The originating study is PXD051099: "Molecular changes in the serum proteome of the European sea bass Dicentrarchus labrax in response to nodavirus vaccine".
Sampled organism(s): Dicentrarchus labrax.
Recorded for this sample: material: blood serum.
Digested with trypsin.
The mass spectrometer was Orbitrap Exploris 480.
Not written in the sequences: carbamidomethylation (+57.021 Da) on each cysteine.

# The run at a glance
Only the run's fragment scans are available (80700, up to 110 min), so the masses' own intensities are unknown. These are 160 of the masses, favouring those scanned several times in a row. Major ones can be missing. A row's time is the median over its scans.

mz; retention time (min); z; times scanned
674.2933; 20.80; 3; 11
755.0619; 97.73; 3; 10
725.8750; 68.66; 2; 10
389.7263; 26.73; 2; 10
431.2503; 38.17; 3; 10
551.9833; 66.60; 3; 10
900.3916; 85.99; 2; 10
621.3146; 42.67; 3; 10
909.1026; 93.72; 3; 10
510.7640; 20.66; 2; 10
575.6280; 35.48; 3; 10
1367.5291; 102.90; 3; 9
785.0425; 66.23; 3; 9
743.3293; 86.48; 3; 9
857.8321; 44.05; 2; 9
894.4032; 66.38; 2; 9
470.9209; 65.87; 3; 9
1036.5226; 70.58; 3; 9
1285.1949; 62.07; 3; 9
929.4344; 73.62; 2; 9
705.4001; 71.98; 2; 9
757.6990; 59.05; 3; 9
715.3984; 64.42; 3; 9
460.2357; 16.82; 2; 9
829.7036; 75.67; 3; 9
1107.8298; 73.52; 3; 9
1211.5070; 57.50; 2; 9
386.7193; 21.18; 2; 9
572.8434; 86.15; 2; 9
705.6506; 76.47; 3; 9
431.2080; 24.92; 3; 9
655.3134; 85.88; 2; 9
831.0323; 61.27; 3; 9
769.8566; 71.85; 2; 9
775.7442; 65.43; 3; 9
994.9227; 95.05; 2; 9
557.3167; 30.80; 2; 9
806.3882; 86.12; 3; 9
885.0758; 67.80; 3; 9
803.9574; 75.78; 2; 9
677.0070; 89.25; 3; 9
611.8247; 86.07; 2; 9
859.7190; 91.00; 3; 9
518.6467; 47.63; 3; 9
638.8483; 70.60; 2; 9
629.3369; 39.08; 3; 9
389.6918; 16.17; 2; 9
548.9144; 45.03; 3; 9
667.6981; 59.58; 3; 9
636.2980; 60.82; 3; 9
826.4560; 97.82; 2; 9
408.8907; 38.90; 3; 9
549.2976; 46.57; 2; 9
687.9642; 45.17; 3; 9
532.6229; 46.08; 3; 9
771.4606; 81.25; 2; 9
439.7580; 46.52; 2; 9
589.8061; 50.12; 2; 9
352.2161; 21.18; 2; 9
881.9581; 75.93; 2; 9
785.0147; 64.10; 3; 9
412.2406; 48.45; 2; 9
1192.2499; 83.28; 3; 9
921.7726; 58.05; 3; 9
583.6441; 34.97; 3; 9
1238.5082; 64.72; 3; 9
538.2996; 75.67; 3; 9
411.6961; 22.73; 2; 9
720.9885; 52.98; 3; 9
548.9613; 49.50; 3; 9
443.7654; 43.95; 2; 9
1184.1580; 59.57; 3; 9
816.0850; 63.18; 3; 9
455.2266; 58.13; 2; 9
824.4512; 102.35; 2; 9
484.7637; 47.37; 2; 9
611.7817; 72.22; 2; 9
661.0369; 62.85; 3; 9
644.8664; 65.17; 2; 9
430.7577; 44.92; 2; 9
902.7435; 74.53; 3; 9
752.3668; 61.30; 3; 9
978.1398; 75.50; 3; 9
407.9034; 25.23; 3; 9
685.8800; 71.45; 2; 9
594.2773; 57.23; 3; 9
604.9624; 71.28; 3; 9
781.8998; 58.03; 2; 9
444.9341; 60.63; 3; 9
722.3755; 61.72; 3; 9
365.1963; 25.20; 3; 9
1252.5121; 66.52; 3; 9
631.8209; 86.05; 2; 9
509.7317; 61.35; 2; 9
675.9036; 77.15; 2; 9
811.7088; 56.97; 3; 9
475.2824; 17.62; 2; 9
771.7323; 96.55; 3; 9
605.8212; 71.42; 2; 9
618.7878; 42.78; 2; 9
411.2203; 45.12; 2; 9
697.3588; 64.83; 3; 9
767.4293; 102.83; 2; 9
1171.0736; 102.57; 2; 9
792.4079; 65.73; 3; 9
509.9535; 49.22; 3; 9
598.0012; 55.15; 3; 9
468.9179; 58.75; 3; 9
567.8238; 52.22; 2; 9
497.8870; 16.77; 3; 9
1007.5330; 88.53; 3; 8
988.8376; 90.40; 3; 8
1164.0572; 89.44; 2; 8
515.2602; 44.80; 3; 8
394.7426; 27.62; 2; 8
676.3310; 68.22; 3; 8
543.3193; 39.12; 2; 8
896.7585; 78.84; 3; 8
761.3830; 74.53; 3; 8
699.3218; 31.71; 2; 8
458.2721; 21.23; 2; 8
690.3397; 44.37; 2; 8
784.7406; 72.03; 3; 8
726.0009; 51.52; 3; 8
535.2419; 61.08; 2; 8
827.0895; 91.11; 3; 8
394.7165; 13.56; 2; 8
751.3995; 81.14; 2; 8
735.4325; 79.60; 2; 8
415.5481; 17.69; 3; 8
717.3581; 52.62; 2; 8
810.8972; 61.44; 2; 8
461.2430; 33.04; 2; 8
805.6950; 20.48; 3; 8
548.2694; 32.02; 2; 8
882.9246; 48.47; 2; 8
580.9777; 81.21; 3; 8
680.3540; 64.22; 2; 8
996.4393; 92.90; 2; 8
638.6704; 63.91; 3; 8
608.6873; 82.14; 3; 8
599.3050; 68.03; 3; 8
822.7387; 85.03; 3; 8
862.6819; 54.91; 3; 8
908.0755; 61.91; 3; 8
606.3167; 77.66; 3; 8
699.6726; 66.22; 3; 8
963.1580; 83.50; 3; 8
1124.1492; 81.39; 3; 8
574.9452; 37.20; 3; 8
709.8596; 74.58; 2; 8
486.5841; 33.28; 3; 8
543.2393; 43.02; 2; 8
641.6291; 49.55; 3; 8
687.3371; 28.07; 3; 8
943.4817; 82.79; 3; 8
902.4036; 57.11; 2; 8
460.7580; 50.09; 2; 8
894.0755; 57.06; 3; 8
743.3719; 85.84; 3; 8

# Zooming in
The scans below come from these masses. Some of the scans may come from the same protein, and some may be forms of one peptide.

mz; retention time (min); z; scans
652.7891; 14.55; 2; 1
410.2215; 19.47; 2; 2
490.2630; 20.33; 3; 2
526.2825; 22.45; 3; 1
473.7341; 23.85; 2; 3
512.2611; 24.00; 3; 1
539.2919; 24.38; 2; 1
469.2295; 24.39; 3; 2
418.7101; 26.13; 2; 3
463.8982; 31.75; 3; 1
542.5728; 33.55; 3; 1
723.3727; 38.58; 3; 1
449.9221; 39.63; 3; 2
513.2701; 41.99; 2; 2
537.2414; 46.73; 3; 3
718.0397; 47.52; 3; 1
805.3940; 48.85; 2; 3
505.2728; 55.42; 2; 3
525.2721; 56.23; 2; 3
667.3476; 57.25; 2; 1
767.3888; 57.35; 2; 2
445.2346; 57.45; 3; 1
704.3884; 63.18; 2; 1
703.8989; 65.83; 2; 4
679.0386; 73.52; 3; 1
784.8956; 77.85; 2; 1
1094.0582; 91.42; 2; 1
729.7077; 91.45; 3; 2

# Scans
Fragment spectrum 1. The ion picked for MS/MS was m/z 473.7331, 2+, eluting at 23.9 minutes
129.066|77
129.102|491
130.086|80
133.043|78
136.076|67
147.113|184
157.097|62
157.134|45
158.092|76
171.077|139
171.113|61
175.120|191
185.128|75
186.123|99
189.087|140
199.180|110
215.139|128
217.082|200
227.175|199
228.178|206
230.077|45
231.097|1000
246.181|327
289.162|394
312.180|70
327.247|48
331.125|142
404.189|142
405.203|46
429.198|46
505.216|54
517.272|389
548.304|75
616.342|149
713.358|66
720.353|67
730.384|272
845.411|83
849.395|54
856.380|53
Peak identities: 175.120: y1+ +R; 289.162: y2+ +N; 404.189: y3+ +D; 517.272: y4+ +L; 616.342: y5+ +V; 730.384: y6+ +N; 845.411: y7+ +D; 217.082: b2+ +TD; 331.125: b3+ +N; 158.092: y1-NH3+; 713.358: y6-NH3+; 189.087: a2+
Interpretation: TDNVLDNR (confident, 99%)

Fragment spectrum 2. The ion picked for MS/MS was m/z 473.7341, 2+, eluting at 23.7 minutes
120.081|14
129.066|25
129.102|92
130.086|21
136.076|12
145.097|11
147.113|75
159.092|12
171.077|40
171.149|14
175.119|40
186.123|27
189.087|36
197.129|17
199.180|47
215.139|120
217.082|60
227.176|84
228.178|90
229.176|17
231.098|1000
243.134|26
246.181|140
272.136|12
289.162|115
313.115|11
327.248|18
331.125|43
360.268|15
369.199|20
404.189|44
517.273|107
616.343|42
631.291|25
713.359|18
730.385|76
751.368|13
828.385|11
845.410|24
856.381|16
Same precursor as scan 1 and at about the same time. Recurring here: scan 1's b3+, y1+, y2+, y3+, y4+, y5+, y6+ and y7+.
Peak identities: 175.119: y1+ +R; 289.162: y2+ +N; 404.189: y3+ +D; 517.273: y4+ +L; 616.343: y5+ +V; 730.385: y6+ +N; 845.410: y7+ +D; 217.082: b2+ +TD; 331.125: b3+ +N; 272.136: y2-NH3+; 713.359: y6-NH3+; 828.385: y7-NH3+; 313.115: b3-H2O+; 189.087: a2+
Interpretation: TDNVLDNR (confident, 99%)

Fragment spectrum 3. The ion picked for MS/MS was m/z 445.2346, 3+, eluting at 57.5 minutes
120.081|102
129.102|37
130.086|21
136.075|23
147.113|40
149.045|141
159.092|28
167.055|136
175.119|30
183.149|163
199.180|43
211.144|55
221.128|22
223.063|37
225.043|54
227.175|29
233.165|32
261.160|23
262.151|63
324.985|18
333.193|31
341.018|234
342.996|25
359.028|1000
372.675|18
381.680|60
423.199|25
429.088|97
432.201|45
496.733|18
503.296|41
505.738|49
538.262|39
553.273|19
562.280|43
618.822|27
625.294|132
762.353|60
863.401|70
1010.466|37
Peak identities: 175.119: y1+ +R; 262.151: y2+ +S; 538.262: y4+ +FE; 625.294: y5+ +S; 762.353: y6+ +H; 381.680: y6++; 863.401: y7+ +T; 432.201: y7++; 1010.466: y8+ +F; 505.738: y8++; 562.280: y9++ +L; 618.822: y10++ +L; 211.144: b2+ +PL; 372.675: y6-H2O++; 423.199: y7-H2O++; 496.733: y8-H2O++; 553.273: y9-H2O++; 183.149: a2+; 120.081: F immonium
Interpretation: PLLFTHSFESR (confident, 99%)

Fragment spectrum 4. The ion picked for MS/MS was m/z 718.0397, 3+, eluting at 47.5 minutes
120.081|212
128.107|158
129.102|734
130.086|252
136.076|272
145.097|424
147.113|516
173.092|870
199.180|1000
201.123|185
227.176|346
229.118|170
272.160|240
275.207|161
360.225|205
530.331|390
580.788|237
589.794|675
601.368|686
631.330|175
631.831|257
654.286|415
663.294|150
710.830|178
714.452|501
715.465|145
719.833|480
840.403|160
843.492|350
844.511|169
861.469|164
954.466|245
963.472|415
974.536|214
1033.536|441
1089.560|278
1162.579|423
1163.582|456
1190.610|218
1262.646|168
Peak identities: 147.113: y1+ +K; 360.225: y3+ +NV; 530.331: y5+ +GL; 601.368: y6+ +A; 714.452: y7+ +I; 843.492: y8+ +E; 974.536: y9+ +M; 1089.560: y10+ +D; 1190.610: y11+ +T; 963.472: y18++; 227.176: b2+ +LL; 861.469: b8+; 589.794: b11++ +TTD; 719.833: b13++ +ME; 840.403: b16++ +IAG; 129.102: y1-H2O+; 130.086: y1-NH3+; 954.466: y18-H2O++; 580.788: b11-H2O++; 710.830: b13-H2O++; 199.180: a2+; 272.160: int(LGT)
Interpretation: LLGTHTTHTTDMEIAGLNVK (confident, 99%)

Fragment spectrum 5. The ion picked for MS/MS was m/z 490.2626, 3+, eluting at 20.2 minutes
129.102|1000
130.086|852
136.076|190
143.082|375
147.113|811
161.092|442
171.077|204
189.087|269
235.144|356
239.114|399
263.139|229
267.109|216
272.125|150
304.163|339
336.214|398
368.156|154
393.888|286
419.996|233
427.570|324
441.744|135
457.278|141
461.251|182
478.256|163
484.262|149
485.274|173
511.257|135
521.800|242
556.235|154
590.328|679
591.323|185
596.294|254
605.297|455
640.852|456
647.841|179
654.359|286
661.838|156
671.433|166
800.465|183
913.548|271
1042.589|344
Peak identities: 147.113: y1+ +K; 336.214: y6++; 800.465: y7+ +E; 913.548: y8+ +L; 457.278: y8++; 1042.589: y9+ +E; 521.800: y9++; 590.328: y10++ +H; 393.888: y10+++; 640.852: y11++ +T; 427.570: y11+++; 461.251: y12+++ +T; 189.087: b2+ +ST; 556.235: b5+ +THE; 605.297: b11++; 661.838: b12++ +I; 129.102: y1-H2O+; 130.086: y1-NH3+; 171.077: b2-H2O+; 272.125: b3-H2O+; 596.294: b11-H2O++; 161.092: a2+; 484.262: p-H2O+++; 239.114: int(TH); 267.109: int(HE); 368.156: int(THE)
Interpretation: STTHELEGRPTIK (confident, 99%)

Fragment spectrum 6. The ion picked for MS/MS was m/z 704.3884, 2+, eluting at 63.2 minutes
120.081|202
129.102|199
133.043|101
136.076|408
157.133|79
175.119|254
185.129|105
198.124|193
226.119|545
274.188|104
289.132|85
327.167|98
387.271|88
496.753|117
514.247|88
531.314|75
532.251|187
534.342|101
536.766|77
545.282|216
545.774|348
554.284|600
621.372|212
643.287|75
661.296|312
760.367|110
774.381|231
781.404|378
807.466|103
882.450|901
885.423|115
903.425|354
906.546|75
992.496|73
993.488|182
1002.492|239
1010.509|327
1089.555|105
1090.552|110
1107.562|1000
Peak identities: 531.314: y5+; 807.466: y7+ +YL; 185.129: b2+ +IA; 992.496: b9+; 129.102: y1-H2O+; 157.133: a2+; 136.076: Y immonium
Interpretation: IASTEVYLN[Deamidated]GVLK (likely, 65%)

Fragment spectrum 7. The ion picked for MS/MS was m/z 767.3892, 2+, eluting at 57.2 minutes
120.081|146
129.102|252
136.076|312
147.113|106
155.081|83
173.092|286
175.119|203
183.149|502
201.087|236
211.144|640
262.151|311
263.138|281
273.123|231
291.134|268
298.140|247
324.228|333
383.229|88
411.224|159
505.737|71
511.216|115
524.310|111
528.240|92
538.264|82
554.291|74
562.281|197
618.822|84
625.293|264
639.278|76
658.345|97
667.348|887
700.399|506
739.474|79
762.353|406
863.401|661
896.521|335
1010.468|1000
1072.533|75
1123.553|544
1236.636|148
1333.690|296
Relative to scan 3, the neutral mass is about 200.08 Da heavier. Shared peaks include that scan's y4+, y5+, y6+, y7+, y8+, y8++, y9++ and y10++. Shifted by that mass: that scan's b2+ to 411.224 (b4+ here).
Peak identities: 175.119: y1+ +R; 262.151: y2+ +S; 538.264: y4+ +FE; 625.293: y5+ +S; 762.353: y6+ +H; 863.401: y7+ +T; 1010.468: y8+ +F; 505.737: y8++; 1123.553: y9+ +L; 562.281: y9++; 1236.636: y10+ +L; 618.822: y10++; 1333.690: y11+ +P; 667.348: y11++; 201.087: b2+ +AE; 298.140: b3+ +P; 411.224: b4+ +L; 524.310: b5+ +L; 658.345: y11-H2O++; 173.092: a2+; 383.229: a4+; 183.149: int(PL-CO); 211.144: int(PL); 324.228: int(PLL); 120.081: F immonium
Interpretation: AEPLLFTHSFESR (confident, 99%)

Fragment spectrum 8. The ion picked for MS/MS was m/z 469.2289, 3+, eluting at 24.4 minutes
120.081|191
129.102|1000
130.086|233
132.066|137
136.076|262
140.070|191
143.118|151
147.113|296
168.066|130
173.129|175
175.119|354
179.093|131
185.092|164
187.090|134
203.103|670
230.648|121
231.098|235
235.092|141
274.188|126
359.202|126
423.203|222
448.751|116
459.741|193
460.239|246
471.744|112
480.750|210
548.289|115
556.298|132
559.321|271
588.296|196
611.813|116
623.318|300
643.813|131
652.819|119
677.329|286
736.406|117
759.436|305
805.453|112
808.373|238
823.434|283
Peak identities: 175.119: y1+ +R; 423.203: y3+ +TM[Oxidation]; 623.318: y5+ +SL; 736.406: y6+ +L; 823.434: y7+ +S; 480.750: y8++ +H; 588.296: y10++ +NT; 652.819: y11++ +E; 231.098: b2+ +TE; 359.202: y3-CH4SO+; 559.321: y5-CH4SO+; 759.436: y7-CH4SO+; 448.751: y8-CH4SO++; 471.744: y8-H2O++; 556.298: y10-CH4SO++; 643.813: y11-H2O++; 203.103: a2+
Interpretation: TENTHSLSLTM[Oxidation]R (confident, 99%)

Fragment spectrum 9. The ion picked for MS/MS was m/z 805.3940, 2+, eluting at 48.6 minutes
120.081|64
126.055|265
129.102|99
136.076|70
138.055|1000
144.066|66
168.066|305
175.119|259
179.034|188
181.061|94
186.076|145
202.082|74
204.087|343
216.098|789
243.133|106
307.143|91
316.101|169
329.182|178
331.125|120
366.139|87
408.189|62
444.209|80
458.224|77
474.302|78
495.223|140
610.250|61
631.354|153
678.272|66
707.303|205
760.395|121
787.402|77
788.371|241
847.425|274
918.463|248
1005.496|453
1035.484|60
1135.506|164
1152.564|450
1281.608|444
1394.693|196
Peak identities: 175.119: y1+ +R; 631.354: y6+; 760.395: y7+ +E; 847.425: y8+ +S; 918.463: y9+ +A; 1005.496: y10+ +S; 1152.564: y11+ +F; 1281.608: y12+ +E; 1394.693: y13+ +I; 216.098: b2+ +SQ; 329.182: b3+ +I; 458.224: b4+ +E; 243.133: int(IE); 120.081: F immonium
Interpretation: SQIEFSASEGQASLR (confident, 99%)

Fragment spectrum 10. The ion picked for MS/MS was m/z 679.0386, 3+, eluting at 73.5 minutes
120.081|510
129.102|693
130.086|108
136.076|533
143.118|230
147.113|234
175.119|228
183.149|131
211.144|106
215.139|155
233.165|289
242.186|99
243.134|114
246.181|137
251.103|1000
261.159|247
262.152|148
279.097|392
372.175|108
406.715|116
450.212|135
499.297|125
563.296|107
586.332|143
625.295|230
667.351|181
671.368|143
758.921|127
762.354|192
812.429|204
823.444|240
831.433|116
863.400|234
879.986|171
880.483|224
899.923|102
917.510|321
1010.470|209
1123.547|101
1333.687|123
Relative to scan 7, the neutral mass is about 501.33 Da heavier. Recurring here: scan 7's y2+, y5+, y6+, y7+, y8+, y9+, y11+ and y11++.
Peak identities: 175.119: y1+ +R; 262.152: y2+ +S; 625.295: y5+ +SFE; 762.354: y6+ +H; 863.400: y7+ +T; 1010.470: y8+ +F; 1123.547: y9+ +L; 1333.687: y11+ +PL; 667.351: y11++; 831.433: y14++ +KAE; 261.159: b2+ +FL; 233.165: a2+; 120.081: F immonium
Interpretation: FLLKAEPLLFTHSFESR (confident, 99%)

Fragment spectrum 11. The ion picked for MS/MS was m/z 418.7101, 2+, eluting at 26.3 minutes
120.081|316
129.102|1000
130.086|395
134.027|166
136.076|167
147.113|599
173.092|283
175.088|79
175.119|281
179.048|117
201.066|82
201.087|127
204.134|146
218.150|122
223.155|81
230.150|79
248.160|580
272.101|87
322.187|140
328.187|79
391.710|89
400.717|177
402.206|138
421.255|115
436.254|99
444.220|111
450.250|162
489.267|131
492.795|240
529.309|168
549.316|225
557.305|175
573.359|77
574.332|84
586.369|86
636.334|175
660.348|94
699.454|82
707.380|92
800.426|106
Peak identities: 147.113: y1+ +K; 204.134: y2+ +G; 489.267: y5+ +GVE; 636.334: y6+ +F; 201.087: b2+ +AE; 129.102: y1-H2O+; 130.086: y1-NH3+; 173.092: a2+; 120.081: F immonium
Interpretation: AEFGVEGK (probable, 95%)

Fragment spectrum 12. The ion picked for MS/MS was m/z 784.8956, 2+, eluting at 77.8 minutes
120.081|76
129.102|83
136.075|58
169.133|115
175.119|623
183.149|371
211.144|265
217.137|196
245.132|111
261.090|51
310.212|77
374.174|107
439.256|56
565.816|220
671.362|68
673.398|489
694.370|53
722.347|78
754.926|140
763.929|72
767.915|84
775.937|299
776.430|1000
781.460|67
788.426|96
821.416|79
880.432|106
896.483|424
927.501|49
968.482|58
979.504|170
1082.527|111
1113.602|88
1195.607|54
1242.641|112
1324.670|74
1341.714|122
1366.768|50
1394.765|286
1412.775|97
Peak identities: 722.347: y6+; 821.416: y7+ +V; 968.482: y8+ +F; 1082.527: y9+ +N; 1195.607: y10+ +I; 245.132: b2+ +IM; 374.174: b3+ +E; 129.102: y1-H2O+; 217.137: a2+; 120.081: F immonium
Interpretation: IMEINFVNDAQFK (probable, 90%)

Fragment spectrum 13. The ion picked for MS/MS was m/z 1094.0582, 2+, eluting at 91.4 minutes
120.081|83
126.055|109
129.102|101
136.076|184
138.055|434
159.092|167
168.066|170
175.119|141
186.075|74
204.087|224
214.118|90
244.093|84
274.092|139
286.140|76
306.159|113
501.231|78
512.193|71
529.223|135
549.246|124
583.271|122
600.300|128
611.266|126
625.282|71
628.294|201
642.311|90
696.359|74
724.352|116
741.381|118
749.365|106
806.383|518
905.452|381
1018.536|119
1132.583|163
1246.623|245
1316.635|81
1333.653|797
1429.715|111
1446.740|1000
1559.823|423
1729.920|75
Peak identities: 175.119: y1+ +R; 306.159: y2+ +M; 549.246: y4+ +NE; 749.365: y6+ +SL; 806.383: y7+ +G; 905.452: y8+ +V; 1018.536: y9+ +I; 1132.583: y10+ +N; 1246.623: y11+ +N; 1333.653: y12+ +S; 1446.740: y13+ +L; 1559.823: y14+ +I; 1729.920: y16+ +GL; 214.118: b2+ +VN; 628.294: b6+; 741.381: b7+ +I; 1316.635: y12-NH3+; 1429.715: y13-NH3+; 611.266: b6-NH3+; 724.352: b7-NH3+; 600.300: a6+; 244.093: int(NE); 286.140: int(DGL)
Interpretation: VNEDGLILSNNIVGSLNEMR (confident, 99%)

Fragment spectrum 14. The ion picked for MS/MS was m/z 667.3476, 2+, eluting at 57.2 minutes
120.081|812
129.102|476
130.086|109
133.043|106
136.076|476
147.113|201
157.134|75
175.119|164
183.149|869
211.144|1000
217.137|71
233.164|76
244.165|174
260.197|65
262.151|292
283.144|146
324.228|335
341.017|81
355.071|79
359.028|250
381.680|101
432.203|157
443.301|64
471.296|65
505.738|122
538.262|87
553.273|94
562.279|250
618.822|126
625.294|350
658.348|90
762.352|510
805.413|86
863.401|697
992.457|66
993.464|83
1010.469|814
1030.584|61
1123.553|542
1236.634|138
Same neutral mass as scan 3, at another charge and at about the same time. The peaks in common include that scan's y6+, y6++, y7+, y7++, y8+, y8++, y9++ and y10++.
Peak identities: 175.119: y1+ +R; 262.151: y2+ +S; 538.262: y4+ +FE; 625.294: y5+ +S; 762.352: y6+ +H; 381.680: y6++; 863.401: y7+ +T; 432.203: y7++; 1010.469: y8+ +F; 505.738: y8++; 1123.553: y9+ +L; 562.279: y9++; 1236.634: y10+ +L; 618.822: y10++; 211.144: b2+ +PL; 324.228: b3+ +L; 471.296: b4+ +F; 992.457: y8-H2O+; 553.273: y9-H2O++; 183.149: a2+; 443.301: a4+; 658.348: p-H2O++; 120.081: F immonium
Interpretation: PLLFTHSFESR (confident, 99%)

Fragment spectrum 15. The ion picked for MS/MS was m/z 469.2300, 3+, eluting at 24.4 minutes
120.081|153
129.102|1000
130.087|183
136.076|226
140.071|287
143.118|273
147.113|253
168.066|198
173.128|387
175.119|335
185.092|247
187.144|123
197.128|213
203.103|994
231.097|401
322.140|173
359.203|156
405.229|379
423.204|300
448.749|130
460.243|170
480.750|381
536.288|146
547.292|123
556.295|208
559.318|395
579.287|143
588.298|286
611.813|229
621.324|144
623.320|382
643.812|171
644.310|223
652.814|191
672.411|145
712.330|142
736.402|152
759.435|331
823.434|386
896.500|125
The same precursor as scan 8 and at about the same time. The peaks in common include scan 8's y1+, y3+, y5+, y6+, y7+, y8++, y10++ and y11++.
Peak identities: 175.119: y1+ +R; 423.204: y3+ +TM[Oxidation]; 536.288: y4+ +L; 623.320: y5+ +S; 736.402: y6+ +L; 823.434: y7+ +S; 480.750: y8++ +H; 588.298: y10++ +NT; 652.814: y11++ +E; 231.097: b2+ +TE; 359.203: y3-CH4SO+; 559.318: y5-CH4SO+; 759.435: y7-CH4SO+; 896.500: y8-CH4SO+; 448.749: y8-CH4SO++; 556.295: y10-CH4SO++; 579.287: y10-H2O++; 643.812: y11-H2O++; 644.310: y11-NH3++; 203.103: a2+
Interpretation: TENTHSLSLTM[Oxidation]R (confident, 99%)

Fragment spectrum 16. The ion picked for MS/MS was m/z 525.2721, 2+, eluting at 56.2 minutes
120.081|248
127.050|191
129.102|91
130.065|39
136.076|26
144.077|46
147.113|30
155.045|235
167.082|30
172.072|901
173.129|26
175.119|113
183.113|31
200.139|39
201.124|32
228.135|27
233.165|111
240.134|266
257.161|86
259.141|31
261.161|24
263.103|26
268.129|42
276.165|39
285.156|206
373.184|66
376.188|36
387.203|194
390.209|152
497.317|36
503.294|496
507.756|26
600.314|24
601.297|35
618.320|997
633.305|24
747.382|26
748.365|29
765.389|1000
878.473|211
Peak identities: 175.119: y1+ +R; 276.165: y2+ +T; 390.209: y3+ +N; 503.294: y4+ +I; 618.320: y5+ +D; 765.389: y6+ +F; 878.473: y7+ +L; 172.072: b2+ +GN; 285.156: b3+ +L; 259.141: y2-NH3+; 373.184: y3-NH3+; 600.314: y5-H2O+; 601.297: y5-NH3+; 747.382: y6-H2O+; 748.365: y6-NH3+; 155.045: b2-NH3+; 268.129: b3-NH3+; 144.077: a2+; 257.161: a3+; 200.139: int(NL-CO); 228.135: int(NL); 233.165: int(LF-CO); 261.161: int(LF); 263.103: int(FD); 376.188: int(LFD); 120.081: F immonium
Interpretation: GNLFDINTR (confident, 99%)

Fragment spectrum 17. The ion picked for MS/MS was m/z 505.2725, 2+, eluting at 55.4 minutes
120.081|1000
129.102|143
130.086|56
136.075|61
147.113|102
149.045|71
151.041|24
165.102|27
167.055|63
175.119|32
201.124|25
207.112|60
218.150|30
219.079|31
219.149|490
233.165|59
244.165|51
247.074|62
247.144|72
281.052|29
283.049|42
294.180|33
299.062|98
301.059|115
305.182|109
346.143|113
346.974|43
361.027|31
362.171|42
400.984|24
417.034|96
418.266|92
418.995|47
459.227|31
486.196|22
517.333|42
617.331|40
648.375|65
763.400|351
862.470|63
Peak identities: 147.113: y1+ +K; 218.150: y2+ +A; 305.182: y3+ +S; 418.266: y4+ +L; 517.333: y5+ +V; 648.375: y6+ +M; 763.400: y7+ +D; 862.470: y8+ +V; 247.144: b2+ +FV; 362.171: b3+ +D; 129.102: y1-H2O+; 130.086: y1-NH3+; 201.124: y2-NH3+; 219.149: a2+; 219.079: int(DM-CO); 247.074: int(DM); 346.143: int(VDM); 459.227: int(DMVL); 120.081: F immonium
Interpretation: FVDMVLSAK (confident, 99%)

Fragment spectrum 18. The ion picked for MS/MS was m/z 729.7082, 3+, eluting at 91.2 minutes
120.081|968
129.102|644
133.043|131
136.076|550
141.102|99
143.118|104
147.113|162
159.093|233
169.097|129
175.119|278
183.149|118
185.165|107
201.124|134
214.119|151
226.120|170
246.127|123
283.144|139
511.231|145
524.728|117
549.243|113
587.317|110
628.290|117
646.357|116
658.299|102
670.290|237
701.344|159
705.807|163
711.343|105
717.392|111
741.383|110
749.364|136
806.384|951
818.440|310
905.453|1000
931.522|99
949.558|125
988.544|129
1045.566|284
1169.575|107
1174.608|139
The same neutral mass as scan 13, in a different charge state and at about the same time. The peaks in common include that scan's b2+, b6+, b7+, y1+, y4+, y6+, y7+ and y8+.
Peak identities: 175.119: y1+ +R; 549.243: y4+ +NEM; 749.364: y6+ +SL; 806.384: y7+ +G; 905.453: y8+ +V; 214.119: b2+ +VN; 628.290: b6+; 741.383: b7+ +I; 1169.575: b11+
Interpretation: VNEDGLILSNNIVGSLNEMR (probable, 90%)

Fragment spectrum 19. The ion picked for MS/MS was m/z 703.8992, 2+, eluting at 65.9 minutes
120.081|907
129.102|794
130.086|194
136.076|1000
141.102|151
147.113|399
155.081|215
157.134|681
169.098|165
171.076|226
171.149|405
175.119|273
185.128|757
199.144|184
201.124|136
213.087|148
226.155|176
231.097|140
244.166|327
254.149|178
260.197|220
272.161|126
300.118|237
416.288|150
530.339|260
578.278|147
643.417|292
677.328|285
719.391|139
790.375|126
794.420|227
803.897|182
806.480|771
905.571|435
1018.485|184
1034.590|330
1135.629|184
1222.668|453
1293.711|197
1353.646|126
Peak identities: 147.113: y1+ +K; 260.197: y2+ +L; 416.288: y4+ +GV; 643.417: y6+ +LN; 806.480: y7+ +Y; 1034.590: y9+ +EV; 1135.629: y10+ +T; 1222.668: y11+ +S; 1293.711: y12+ +A; 185.128: b2+ +IA; 272.161: b3+ +S; 129.102: y1-H2O+; 130.086: y1-NH3+; 254.149: b3-H2O+; 157.134: a2+; 244.166: a3+; 213.087: int(TE-H2O); 231.097: int(TE); 136.076: Y immonium
Interpretation: IASTEVYLNGVLK (confident, 99%)

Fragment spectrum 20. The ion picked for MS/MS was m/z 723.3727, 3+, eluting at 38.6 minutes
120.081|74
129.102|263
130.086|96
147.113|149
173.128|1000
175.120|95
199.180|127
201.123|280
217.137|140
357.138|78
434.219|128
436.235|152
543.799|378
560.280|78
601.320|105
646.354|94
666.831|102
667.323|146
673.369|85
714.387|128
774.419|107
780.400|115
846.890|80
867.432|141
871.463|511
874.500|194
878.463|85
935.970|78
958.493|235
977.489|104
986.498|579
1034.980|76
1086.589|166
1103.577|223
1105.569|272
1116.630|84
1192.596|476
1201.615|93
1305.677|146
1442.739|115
Peak identities: 147.113: y1+ +K; 1105.569: y10+; 129.102: y1-H2O+; 130.086: y1-NH3+; 199.180: a2+
Interpretation: LLGTHTTHTTDM[Oxidation]EIAGLNVK (possible, 60%)

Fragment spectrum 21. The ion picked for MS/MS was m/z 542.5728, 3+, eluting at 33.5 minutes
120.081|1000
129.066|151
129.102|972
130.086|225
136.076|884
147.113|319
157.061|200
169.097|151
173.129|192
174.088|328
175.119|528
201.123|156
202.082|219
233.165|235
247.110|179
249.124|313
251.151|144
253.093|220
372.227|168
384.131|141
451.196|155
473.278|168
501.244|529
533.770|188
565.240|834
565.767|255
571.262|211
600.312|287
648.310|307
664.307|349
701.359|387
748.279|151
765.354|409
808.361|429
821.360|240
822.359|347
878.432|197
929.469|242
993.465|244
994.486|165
Peak identities: 175.119: y1+ +R; 451.196: y3+ +M[Oxidation]E; 565.240: y4+ +N; 664.307: y5+ +V; 765.354: y6+ +T; 878.432: y7+ +I; 993.465: y8+ +D; 565.767: y9++ +H; 202.082: b2+ +NS; 748.279: b6+; 501.244: y4-CH4SO+; 600.312: y5-CH4SO+; 701.359: y6-CH4SO+; 929.469: y8-CH4SO+; 533.770: y9-CH4SO++; 174.088: a2+; 384.131: int(MHD); 136.076: Y immonium
Interpretation: NSYMHDITVNM[Oxidation]ER (confident, 99%)

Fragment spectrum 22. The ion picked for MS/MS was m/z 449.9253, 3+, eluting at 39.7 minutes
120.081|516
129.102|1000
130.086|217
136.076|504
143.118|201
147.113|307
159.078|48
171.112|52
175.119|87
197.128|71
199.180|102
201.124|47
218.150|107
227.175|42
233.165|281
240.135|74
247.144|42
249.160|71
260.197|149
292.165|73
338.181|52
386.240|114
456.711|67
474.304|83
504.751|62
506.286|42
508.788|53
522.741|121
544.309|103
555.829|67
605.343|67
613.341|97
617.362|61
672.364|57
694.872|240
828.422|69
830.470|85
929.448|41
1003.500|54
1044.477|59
Peak identities: 147.113: y1+ +K; 260.197: y2+ +L; 617.362: y5+ +KND; 830.470: y7+ +NV; 508.788: y9++ +SV; 544.309: y10++ +A; 129.102: y1-H2O+; 130.086: y1-NH3+; 233.165: a2+; 120.081: F immonium
Interpretation: FIASVNVKNDLK (confident, 99%)

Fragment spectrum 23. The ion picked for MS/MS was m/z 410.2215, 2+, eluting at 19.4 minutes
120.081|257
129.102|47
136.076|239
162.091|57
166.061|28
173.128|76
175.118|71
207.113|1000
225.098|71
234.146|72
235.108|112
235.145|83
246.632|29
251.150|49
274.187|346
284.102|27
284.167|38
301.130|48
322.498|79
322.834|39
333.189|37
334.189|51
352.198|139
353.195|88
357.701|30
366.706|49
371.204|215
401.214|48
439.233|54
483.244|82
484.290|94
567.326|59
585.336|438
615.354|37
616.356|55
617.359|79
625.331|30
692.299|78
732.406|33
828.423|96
Peak identities: 234.146: y2+ +SK; 371.204: y3+ +H; 484.290: y4+ +L; 585.336: y5+ +T; 732.406: y6+ +F; 366.706: y6++; 235.108: b2+ +SF; 129.102: y1-H2O+; 353.195: y3-H2O+; 567.326: y5-H2O+; 284.167: y5-H2O++; 357.701: y6-H2O++; 207.113: a2+; 401.214: p-H2O++; 225.098: int(HS); 251.150: int(LH); 334.189: int(TLH-H2O); 352.198: int(TLH); 439.233: int(TLHS); 120.081: F immonium
Interpretation: SFTLHSK (confident, 99%)

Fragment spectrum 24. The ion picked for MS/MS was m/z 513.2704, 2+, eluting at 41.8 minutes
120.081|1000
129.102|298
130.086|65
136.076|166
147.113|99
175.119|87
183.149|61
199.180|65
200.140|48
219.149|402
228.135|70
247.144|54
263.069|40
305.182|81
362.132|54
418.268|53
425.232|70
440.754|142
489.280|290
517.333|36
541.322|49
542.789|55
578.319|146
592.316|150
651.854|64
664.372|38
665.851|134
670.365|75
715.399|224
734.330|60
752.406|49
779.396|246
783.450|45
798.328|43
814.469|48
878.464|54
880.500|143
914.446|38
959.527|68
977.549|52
Compared with scan 17, this peptide measures about 16.00 Da heavier. Recurring here: scan 17's b2+, y1+, y3+, y4+ and y5+. Shifted by that mass: scan 17's y6+ to 664.372, y7+ to 779.396, y8+ to 878.464.
Peak identities: 147.113: y1+ +K; 305.182: y3+ +SA; 418.268: y4+ +L; 517.333: y5+ +V; 664.372: y6+ +M[Oxidation]; 779.396: y7+ +D; 878.464: y8+ +V; 247.144: b2+ +FV; 129.102: y1-H2O+; 130.086: y1-NH3+; 200.140: y2-H2O+; 715.399: y7-CH4SO+; 814.469: y8-CH4SO+; 219.149: a2+; 263.069: int(DM[Oxidation]); 120.081: F immonium
Interpretation: FVDM[Oxidation]VLSAK (confident, 99%)

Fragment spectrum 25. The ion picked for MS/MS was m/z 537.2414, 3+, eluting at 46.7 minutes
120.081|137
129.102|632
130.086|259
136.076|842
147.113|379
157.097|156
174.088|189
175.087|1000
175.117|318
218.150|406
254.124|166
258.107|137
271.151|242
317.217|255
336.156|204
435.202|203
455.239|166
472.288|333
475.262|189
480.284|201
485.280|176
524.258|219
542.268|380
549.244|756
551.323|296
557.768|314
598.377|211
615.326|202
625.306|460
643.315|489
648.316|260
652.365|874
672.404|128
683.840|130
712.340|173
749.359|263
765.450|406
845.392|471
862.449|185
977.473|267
Against scan 21, the neutral mass is about 15.99 Da lighter. Recurring here: scan 21's y1+. Shifted by that mass: scan 21's y3+ to 435.202, y4+ to 549.244, y5+ to 648.316, y6+ to 749.359, y7+ to 862.449.
Peak identities: 175.117: y1+ +R; 435.202: y3+ +ME; 549.244: y4+ +N; 648.316: y5+ +V; 749.359: y6+ +T; 862.449: y7+ +I; 977.473: y8+ +D; 557.768: y9++ +H; 174.088: a2+; 136.076: Y immonium
Interpretation: NSYMHDITVNMER (confident, 99%)

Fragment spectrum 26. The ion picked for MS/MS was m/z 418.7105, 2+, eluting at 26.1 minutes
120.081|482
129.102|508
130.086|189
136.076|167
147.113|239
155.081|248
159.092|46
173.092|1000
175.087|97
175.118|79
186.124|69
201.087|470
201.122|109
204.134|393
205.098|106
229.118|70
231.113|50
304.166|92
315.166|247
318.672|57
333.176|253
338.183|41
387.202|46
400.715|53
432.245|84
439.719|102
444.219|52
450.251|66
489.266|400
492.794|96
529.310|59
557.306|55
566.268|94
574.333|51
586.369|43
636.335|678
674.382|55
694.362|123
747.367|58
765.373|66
Same precursor as scan 11 and at about the same time. Shared peaks include that scan's b2+, y1+, y2+, y5+ and y6+.
Peak identities: 147.113: y1+ +K; 204.134: y2+ +G; 333.176: y3+ +E; 432.245: y4+ +V; 489.266: y5+ +G; 636.335: y6+ +F; 318.672: y6++; 765.373: y7+ +E; 201.087: b2+ +AE; 129.102: y1-H2O+; 130.086: y1-NH3+; 186.124: y2-H2O+; 315.166: y3-H2O+; 747.367: y7-H2O+; 173.092: a2+; 201.122: int(VE-CO); 205.098: int(FG); 229.118: int(VE); 304.166: int(FGV); 120.081: F immonium
Interpretation: AEFGVEGK (confident, 99%)

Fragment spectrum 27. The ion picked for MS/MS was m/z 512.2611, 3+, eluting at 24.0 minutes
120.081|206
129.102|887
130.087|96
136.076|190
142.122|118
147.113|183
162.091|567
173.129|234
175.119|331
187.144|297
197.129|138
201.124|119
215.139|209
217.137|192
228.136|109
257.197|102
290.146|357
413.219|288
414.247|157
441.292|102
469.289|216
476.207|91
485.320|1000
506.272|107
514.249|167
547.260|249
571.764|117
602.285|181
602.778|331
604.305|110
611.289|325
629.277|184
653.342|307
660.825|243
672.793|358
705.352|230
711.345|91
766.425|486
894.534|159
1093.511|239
Peak identities: 175.119: y1+ +R; 290.146: y2+ +D; 476.207: y4+ +AD; 604.305: y5+ +K; 705.352: y6+ +T; 1093.511: y10+; 547.260: y10++; 611.289: y11++ +Q; 660.825: y12++ +V; 711.345: y13++ +T; 215.139: b2+ +LT; 602.285: y11-H2O++; 602.778: y11-NH3++; 197.129: b2-H2O+; 187.144: a2+
Interpretation: LTVQSDSVTKADDR (confident, 99%)

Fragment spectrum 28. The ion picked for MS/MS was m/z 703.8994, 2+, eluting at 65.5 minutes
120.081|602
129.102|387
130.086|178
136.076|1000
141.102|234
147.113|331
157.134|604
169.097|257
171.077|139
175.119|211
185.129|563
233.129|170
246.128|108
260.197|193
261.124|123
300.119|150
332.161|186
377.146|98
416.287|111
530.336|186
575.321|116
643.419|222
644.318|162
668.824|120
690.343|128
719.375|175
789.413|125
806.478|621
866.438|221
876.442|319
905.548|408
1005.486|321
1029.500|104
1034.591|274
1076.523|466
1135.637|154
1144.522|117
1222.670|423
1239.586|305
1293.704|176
Same precursor as scan 19 and at about the same time. Shared peaks include scan 19's y2+, y4+, y6+, y7+, y9+, y10+, y11+ and y12+.
Peak identities: 147.113: y1+ +K; 260.197: y2+ +L; 416.287: y4+ +GV; 530.336: y5+ +N; 643.419: y6+ +L; 806.478: y7+ +Y; 905.548: y8+ +V; 1034.591: y9+ +E; 1135.637: y10+ +T; 1222.670: y11+ +S; 1293.704: y12+ +A; 185.129: b2+ +IA; 129.102: y1-H2O+; 130.086: y1-NH3+; 157.134: a2+; 136.076: Y immonium
Interpretation: IASTEVYLNGVLK (confident, 99%)

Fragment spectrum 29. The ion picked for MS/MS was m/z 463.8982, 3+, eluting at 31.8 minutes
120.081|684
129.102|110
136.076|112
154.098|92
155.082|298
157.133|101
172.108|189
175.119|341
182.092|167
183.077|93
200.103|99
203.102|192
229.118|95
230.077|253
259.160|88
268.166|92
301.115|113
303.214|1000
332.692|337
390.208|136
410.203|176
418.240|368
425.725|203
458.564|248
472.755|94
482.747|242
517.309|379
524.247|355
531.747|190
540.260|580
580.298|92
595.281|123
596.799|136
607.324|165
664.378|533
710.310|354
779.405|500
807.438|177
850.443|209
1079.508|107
Against scan 8, the neutral mass is about 15.99 Da lighter. Shared peaks include that scan's y1+. Moved by the same mass, divided by the ion's charge: scan 8's y5+ to 607.324, y7+ to 807.438, y8++ to 472.755, y10++ to 580.298.
Peak identities: 175.119: y1+ +R; 607.324: y5+; 807.438: y7+ +SL; 472.755: y8++ +H; 580.298: y10++ +NT; 203.102: a2+
Interpretation: TENTHSLSLTMR (probable, 90%)
Likely interfering peptide: QAIDNADFVDKR [z=3] - 200.103: b2+; 303.214: y2+; 418.240: y3+; 517.309: y4+; 664.378: y5+; 779.405: y6+; 850.443: y7+; 1079.508: y9+

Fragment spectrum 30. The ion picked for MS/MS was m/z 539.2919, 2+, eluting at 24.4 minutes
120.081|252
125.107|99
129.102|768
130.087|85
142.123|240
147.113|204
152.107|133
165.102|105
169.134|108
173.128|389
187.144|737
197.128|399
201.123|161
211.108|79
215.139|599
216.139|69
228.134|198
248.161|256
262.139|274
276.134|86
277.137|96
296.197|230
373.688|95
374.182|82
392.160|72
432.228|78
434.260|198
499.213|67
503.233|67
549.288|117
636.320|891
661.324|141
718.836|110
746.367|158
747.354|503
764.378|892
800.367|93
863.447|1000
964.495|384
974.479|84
Against scan 27, the neutral mass is about 457.19 Da lighter. Recurring here: that scan's b2+. Shifted by that mass, divided by the ion's charge: scan 27's y5+ to 147.113 (y1+ here), y6+ to 248.161 (y2+ here), y10+ to 636.320 (y6+ here), y12++ to 432.228 (y8++ here).
Peak identities: 147.113: y1+ +K; 248.161: y2+ +T; 434.260: y4+ +SV; 549.288: y5+ +D; 636.320: y6+ +S; 764.378: y7+ +Q; 863.447: y8+ +V; 432.228: y8++; 964.495: y9+ +T; 215.139: b2+ +LT; 129.102: y1-H2O+; 130.087: y1-NH3+; 746.367: y7-H2O+; 747.354: y7-NH3+; 373.688: y7-H2O++; 374.182: y7-NH3++; 197.128: b2-H2O+; 296.197: b3-H2O+; 187.144: a2+; 173.128: int(TV-CO); 201.123: int(TV); 228.134: int(VQ)
Interpretation: LTVQSDSVTK (confident, 99%)

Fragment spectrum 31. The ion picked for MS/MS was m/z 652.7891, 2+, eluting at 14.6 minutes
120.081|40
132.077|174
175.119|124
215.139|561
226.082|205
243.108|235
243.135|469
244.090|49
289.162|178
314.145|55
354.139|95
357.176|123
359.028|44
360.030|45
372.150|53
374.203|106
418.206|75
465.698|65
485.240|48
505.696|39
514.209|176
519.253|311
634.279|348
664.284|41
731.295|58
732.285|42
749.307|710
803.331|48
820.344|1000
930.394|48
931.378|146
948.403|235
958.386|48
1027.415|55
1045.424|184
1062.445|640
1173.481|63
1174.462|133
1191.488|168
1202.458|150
Peak identities: 175.119: y1+ +R; 289.162: y2+ +N; 418.206: y3+ +E; 519.253: y4+ +T; 634.279: y5+ +D; 749.307: y6+ +D; 820.344: y7+ +A; 948.403: y8+ +Q; 1062.445: y9+ +N; 1191.488: y10+ +E; 243.135: b2+ +IE; 357.176: b3+ +N; 485.240: b4+ +Q; 731.295: y6-H2O+; 732.285: y6-NH3+; 930.394: y8-H2O+; 931.378: y8-NH3+; 465.698: y8-H2O++; 1045.424: y9-NH3+; 1173.481: y10-H2O+; 1174.462: y10-NH3+; 215.139: a2+; 243.108: int(NQ); 314.145: int(NQA); 354.139: int(ENQ-H2O); 372.150: int(ENQ)
Interpretation: IENQADDTENR (confident, 99%)

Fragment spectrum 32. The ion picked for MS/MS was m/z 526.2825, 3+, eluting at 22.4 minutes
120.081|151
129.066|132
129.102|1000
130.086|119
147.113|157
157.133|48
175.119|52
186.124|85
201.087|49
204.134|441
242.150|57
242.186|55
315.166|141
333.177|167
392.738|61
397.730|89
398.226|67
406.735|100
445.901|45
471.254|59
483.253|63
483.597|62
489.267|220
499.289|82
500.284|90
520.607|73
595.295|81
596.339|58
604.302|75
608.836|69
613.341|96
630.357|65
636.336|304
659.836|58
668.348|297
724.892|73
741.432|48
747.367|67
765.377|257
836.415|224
Against scan 26, the neutral mass is about 740.42 Da heavier. Shared peaks include that scan's y1+, y2+, y3+, y5+, y6+ and y7+.
Peak identities: 147.113: y1+ +K; 204.134: y2+ +G; 333.177: y3+ +E; 489.267: y5+ +GV; 636.336: y6+ +F; 765.377: y7+ +E; 836.415: y8+ +A; 604.302: y11++ +ENK; 668.348: y12++ +K; 445.901: y12+++; 724.892: y13++ +I; 483.597: y13+++; 129.066: b2+ +GA; 242.150: b3+ +I; 499.289: b5+ +KE; 741.432: b7+ +NK; 406.735: b8++ +A; 471.254: b9++ +E; 129.102: y1-H2O+; 130.086: y1-NH3+; 186.124: y2-H2O+; 315.166: y3-H2O+; 747.367: y7-H2O+; 595.295: y11-H2O++; 659.836: y12-NH3++; 397.730: b8-H2O++; 398.226: b8-NH3++; 520.607: p-NH3+++; 201.087: int(AE); 242.186: int(IK); 500.284: int(KENK); 120.081: F immonium
Interpretation: GAIKENKAEFGVEGK (confident, 99%)

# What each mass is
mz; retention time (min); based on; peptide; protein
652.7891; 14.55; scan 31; IENQADDTENR; pum2
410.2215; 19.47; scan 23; SFTLHSK; pum2
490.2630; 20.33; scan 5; STTHELEGRPTIK; pum2
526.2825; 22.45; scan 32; GAIKENKAEFGVEGK; pum2
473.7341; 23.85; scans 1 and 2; TDNVLDNR; pum2
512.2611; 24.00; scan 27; LTVQSDSVTKADDR; pum2
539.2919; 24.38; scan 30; LTVQSDSVTK; pum2
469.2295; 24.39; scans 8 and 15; TENTHSLSLTM[Oxidation]R; pum2
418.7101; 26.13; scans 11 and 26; AEFGVEGK; pum2
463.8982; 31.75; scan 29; TENTHSLSLTMR; pum2
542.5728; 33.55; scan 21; NSYMHDITVNM[Oxidation]ER; pum2
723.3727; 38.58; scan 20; LLGTHTTHTTDM[Oxidation]EIAGLNVK (uncertain); pum2, if the peptide is right
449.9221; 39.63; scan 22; FIASVNVKNDLK; pum2
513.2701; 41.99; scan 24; FVDM[Oxidation]VLSAK; pum2
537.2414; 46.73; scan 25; NSYMHDITVNMER; pum2
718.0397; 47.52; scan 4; LLGTHTTHTTDMEIAGLNVK; pum2
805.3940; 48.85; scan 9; SQIEFSASEGQASLR; pum2
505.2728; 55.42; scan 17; FVDMVLSAK; pum2
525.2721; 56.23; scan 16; GNLFDINTR; pum2
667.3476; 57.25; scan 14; PLLFTHSFESR; pum2
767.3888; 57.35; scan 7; AEPLLFTHSFESR; pum2
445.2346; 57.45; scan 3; PLLFTHSFESR; pum2
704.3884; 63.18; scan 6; IASTEVYLN[Deamidated]GVLK (uncertain); pum2, if the peptide is right
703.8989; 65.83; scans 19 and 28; IASTEVYLNGVLK; pum2
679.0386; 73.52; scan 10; FLLKAEPLLFTHSFESR; pum2
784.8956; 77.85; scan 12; IMEINFVNDAQFK; pum2
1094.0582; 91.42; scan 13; VNEDGLILSNNIVGSLNEMR; pum2
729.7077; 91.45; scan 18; VNEDGLILSNNIVGSLNEMR; pum2

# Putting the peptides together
- Scans 1, 2, 3, 4, 5, 7, 8, 9, 10, 11, 12, 13, 14, 15, 16, 17, 18, 19, 21, 22, 23, 24, 25, 26, 27, 28, 29, 30, 31 and 32: 21 peptides of Vitellogenin domain-containing protein (pum2, A0A8C4GTF6). These scans cover residues 1495-1508, 1512-1537, 1615-1651, 1658-1742, 1771-1779, 1786-1805, 1858-1874 and 1876-1888 of its 3268 residues. Scans 6 and 20 may belong here too.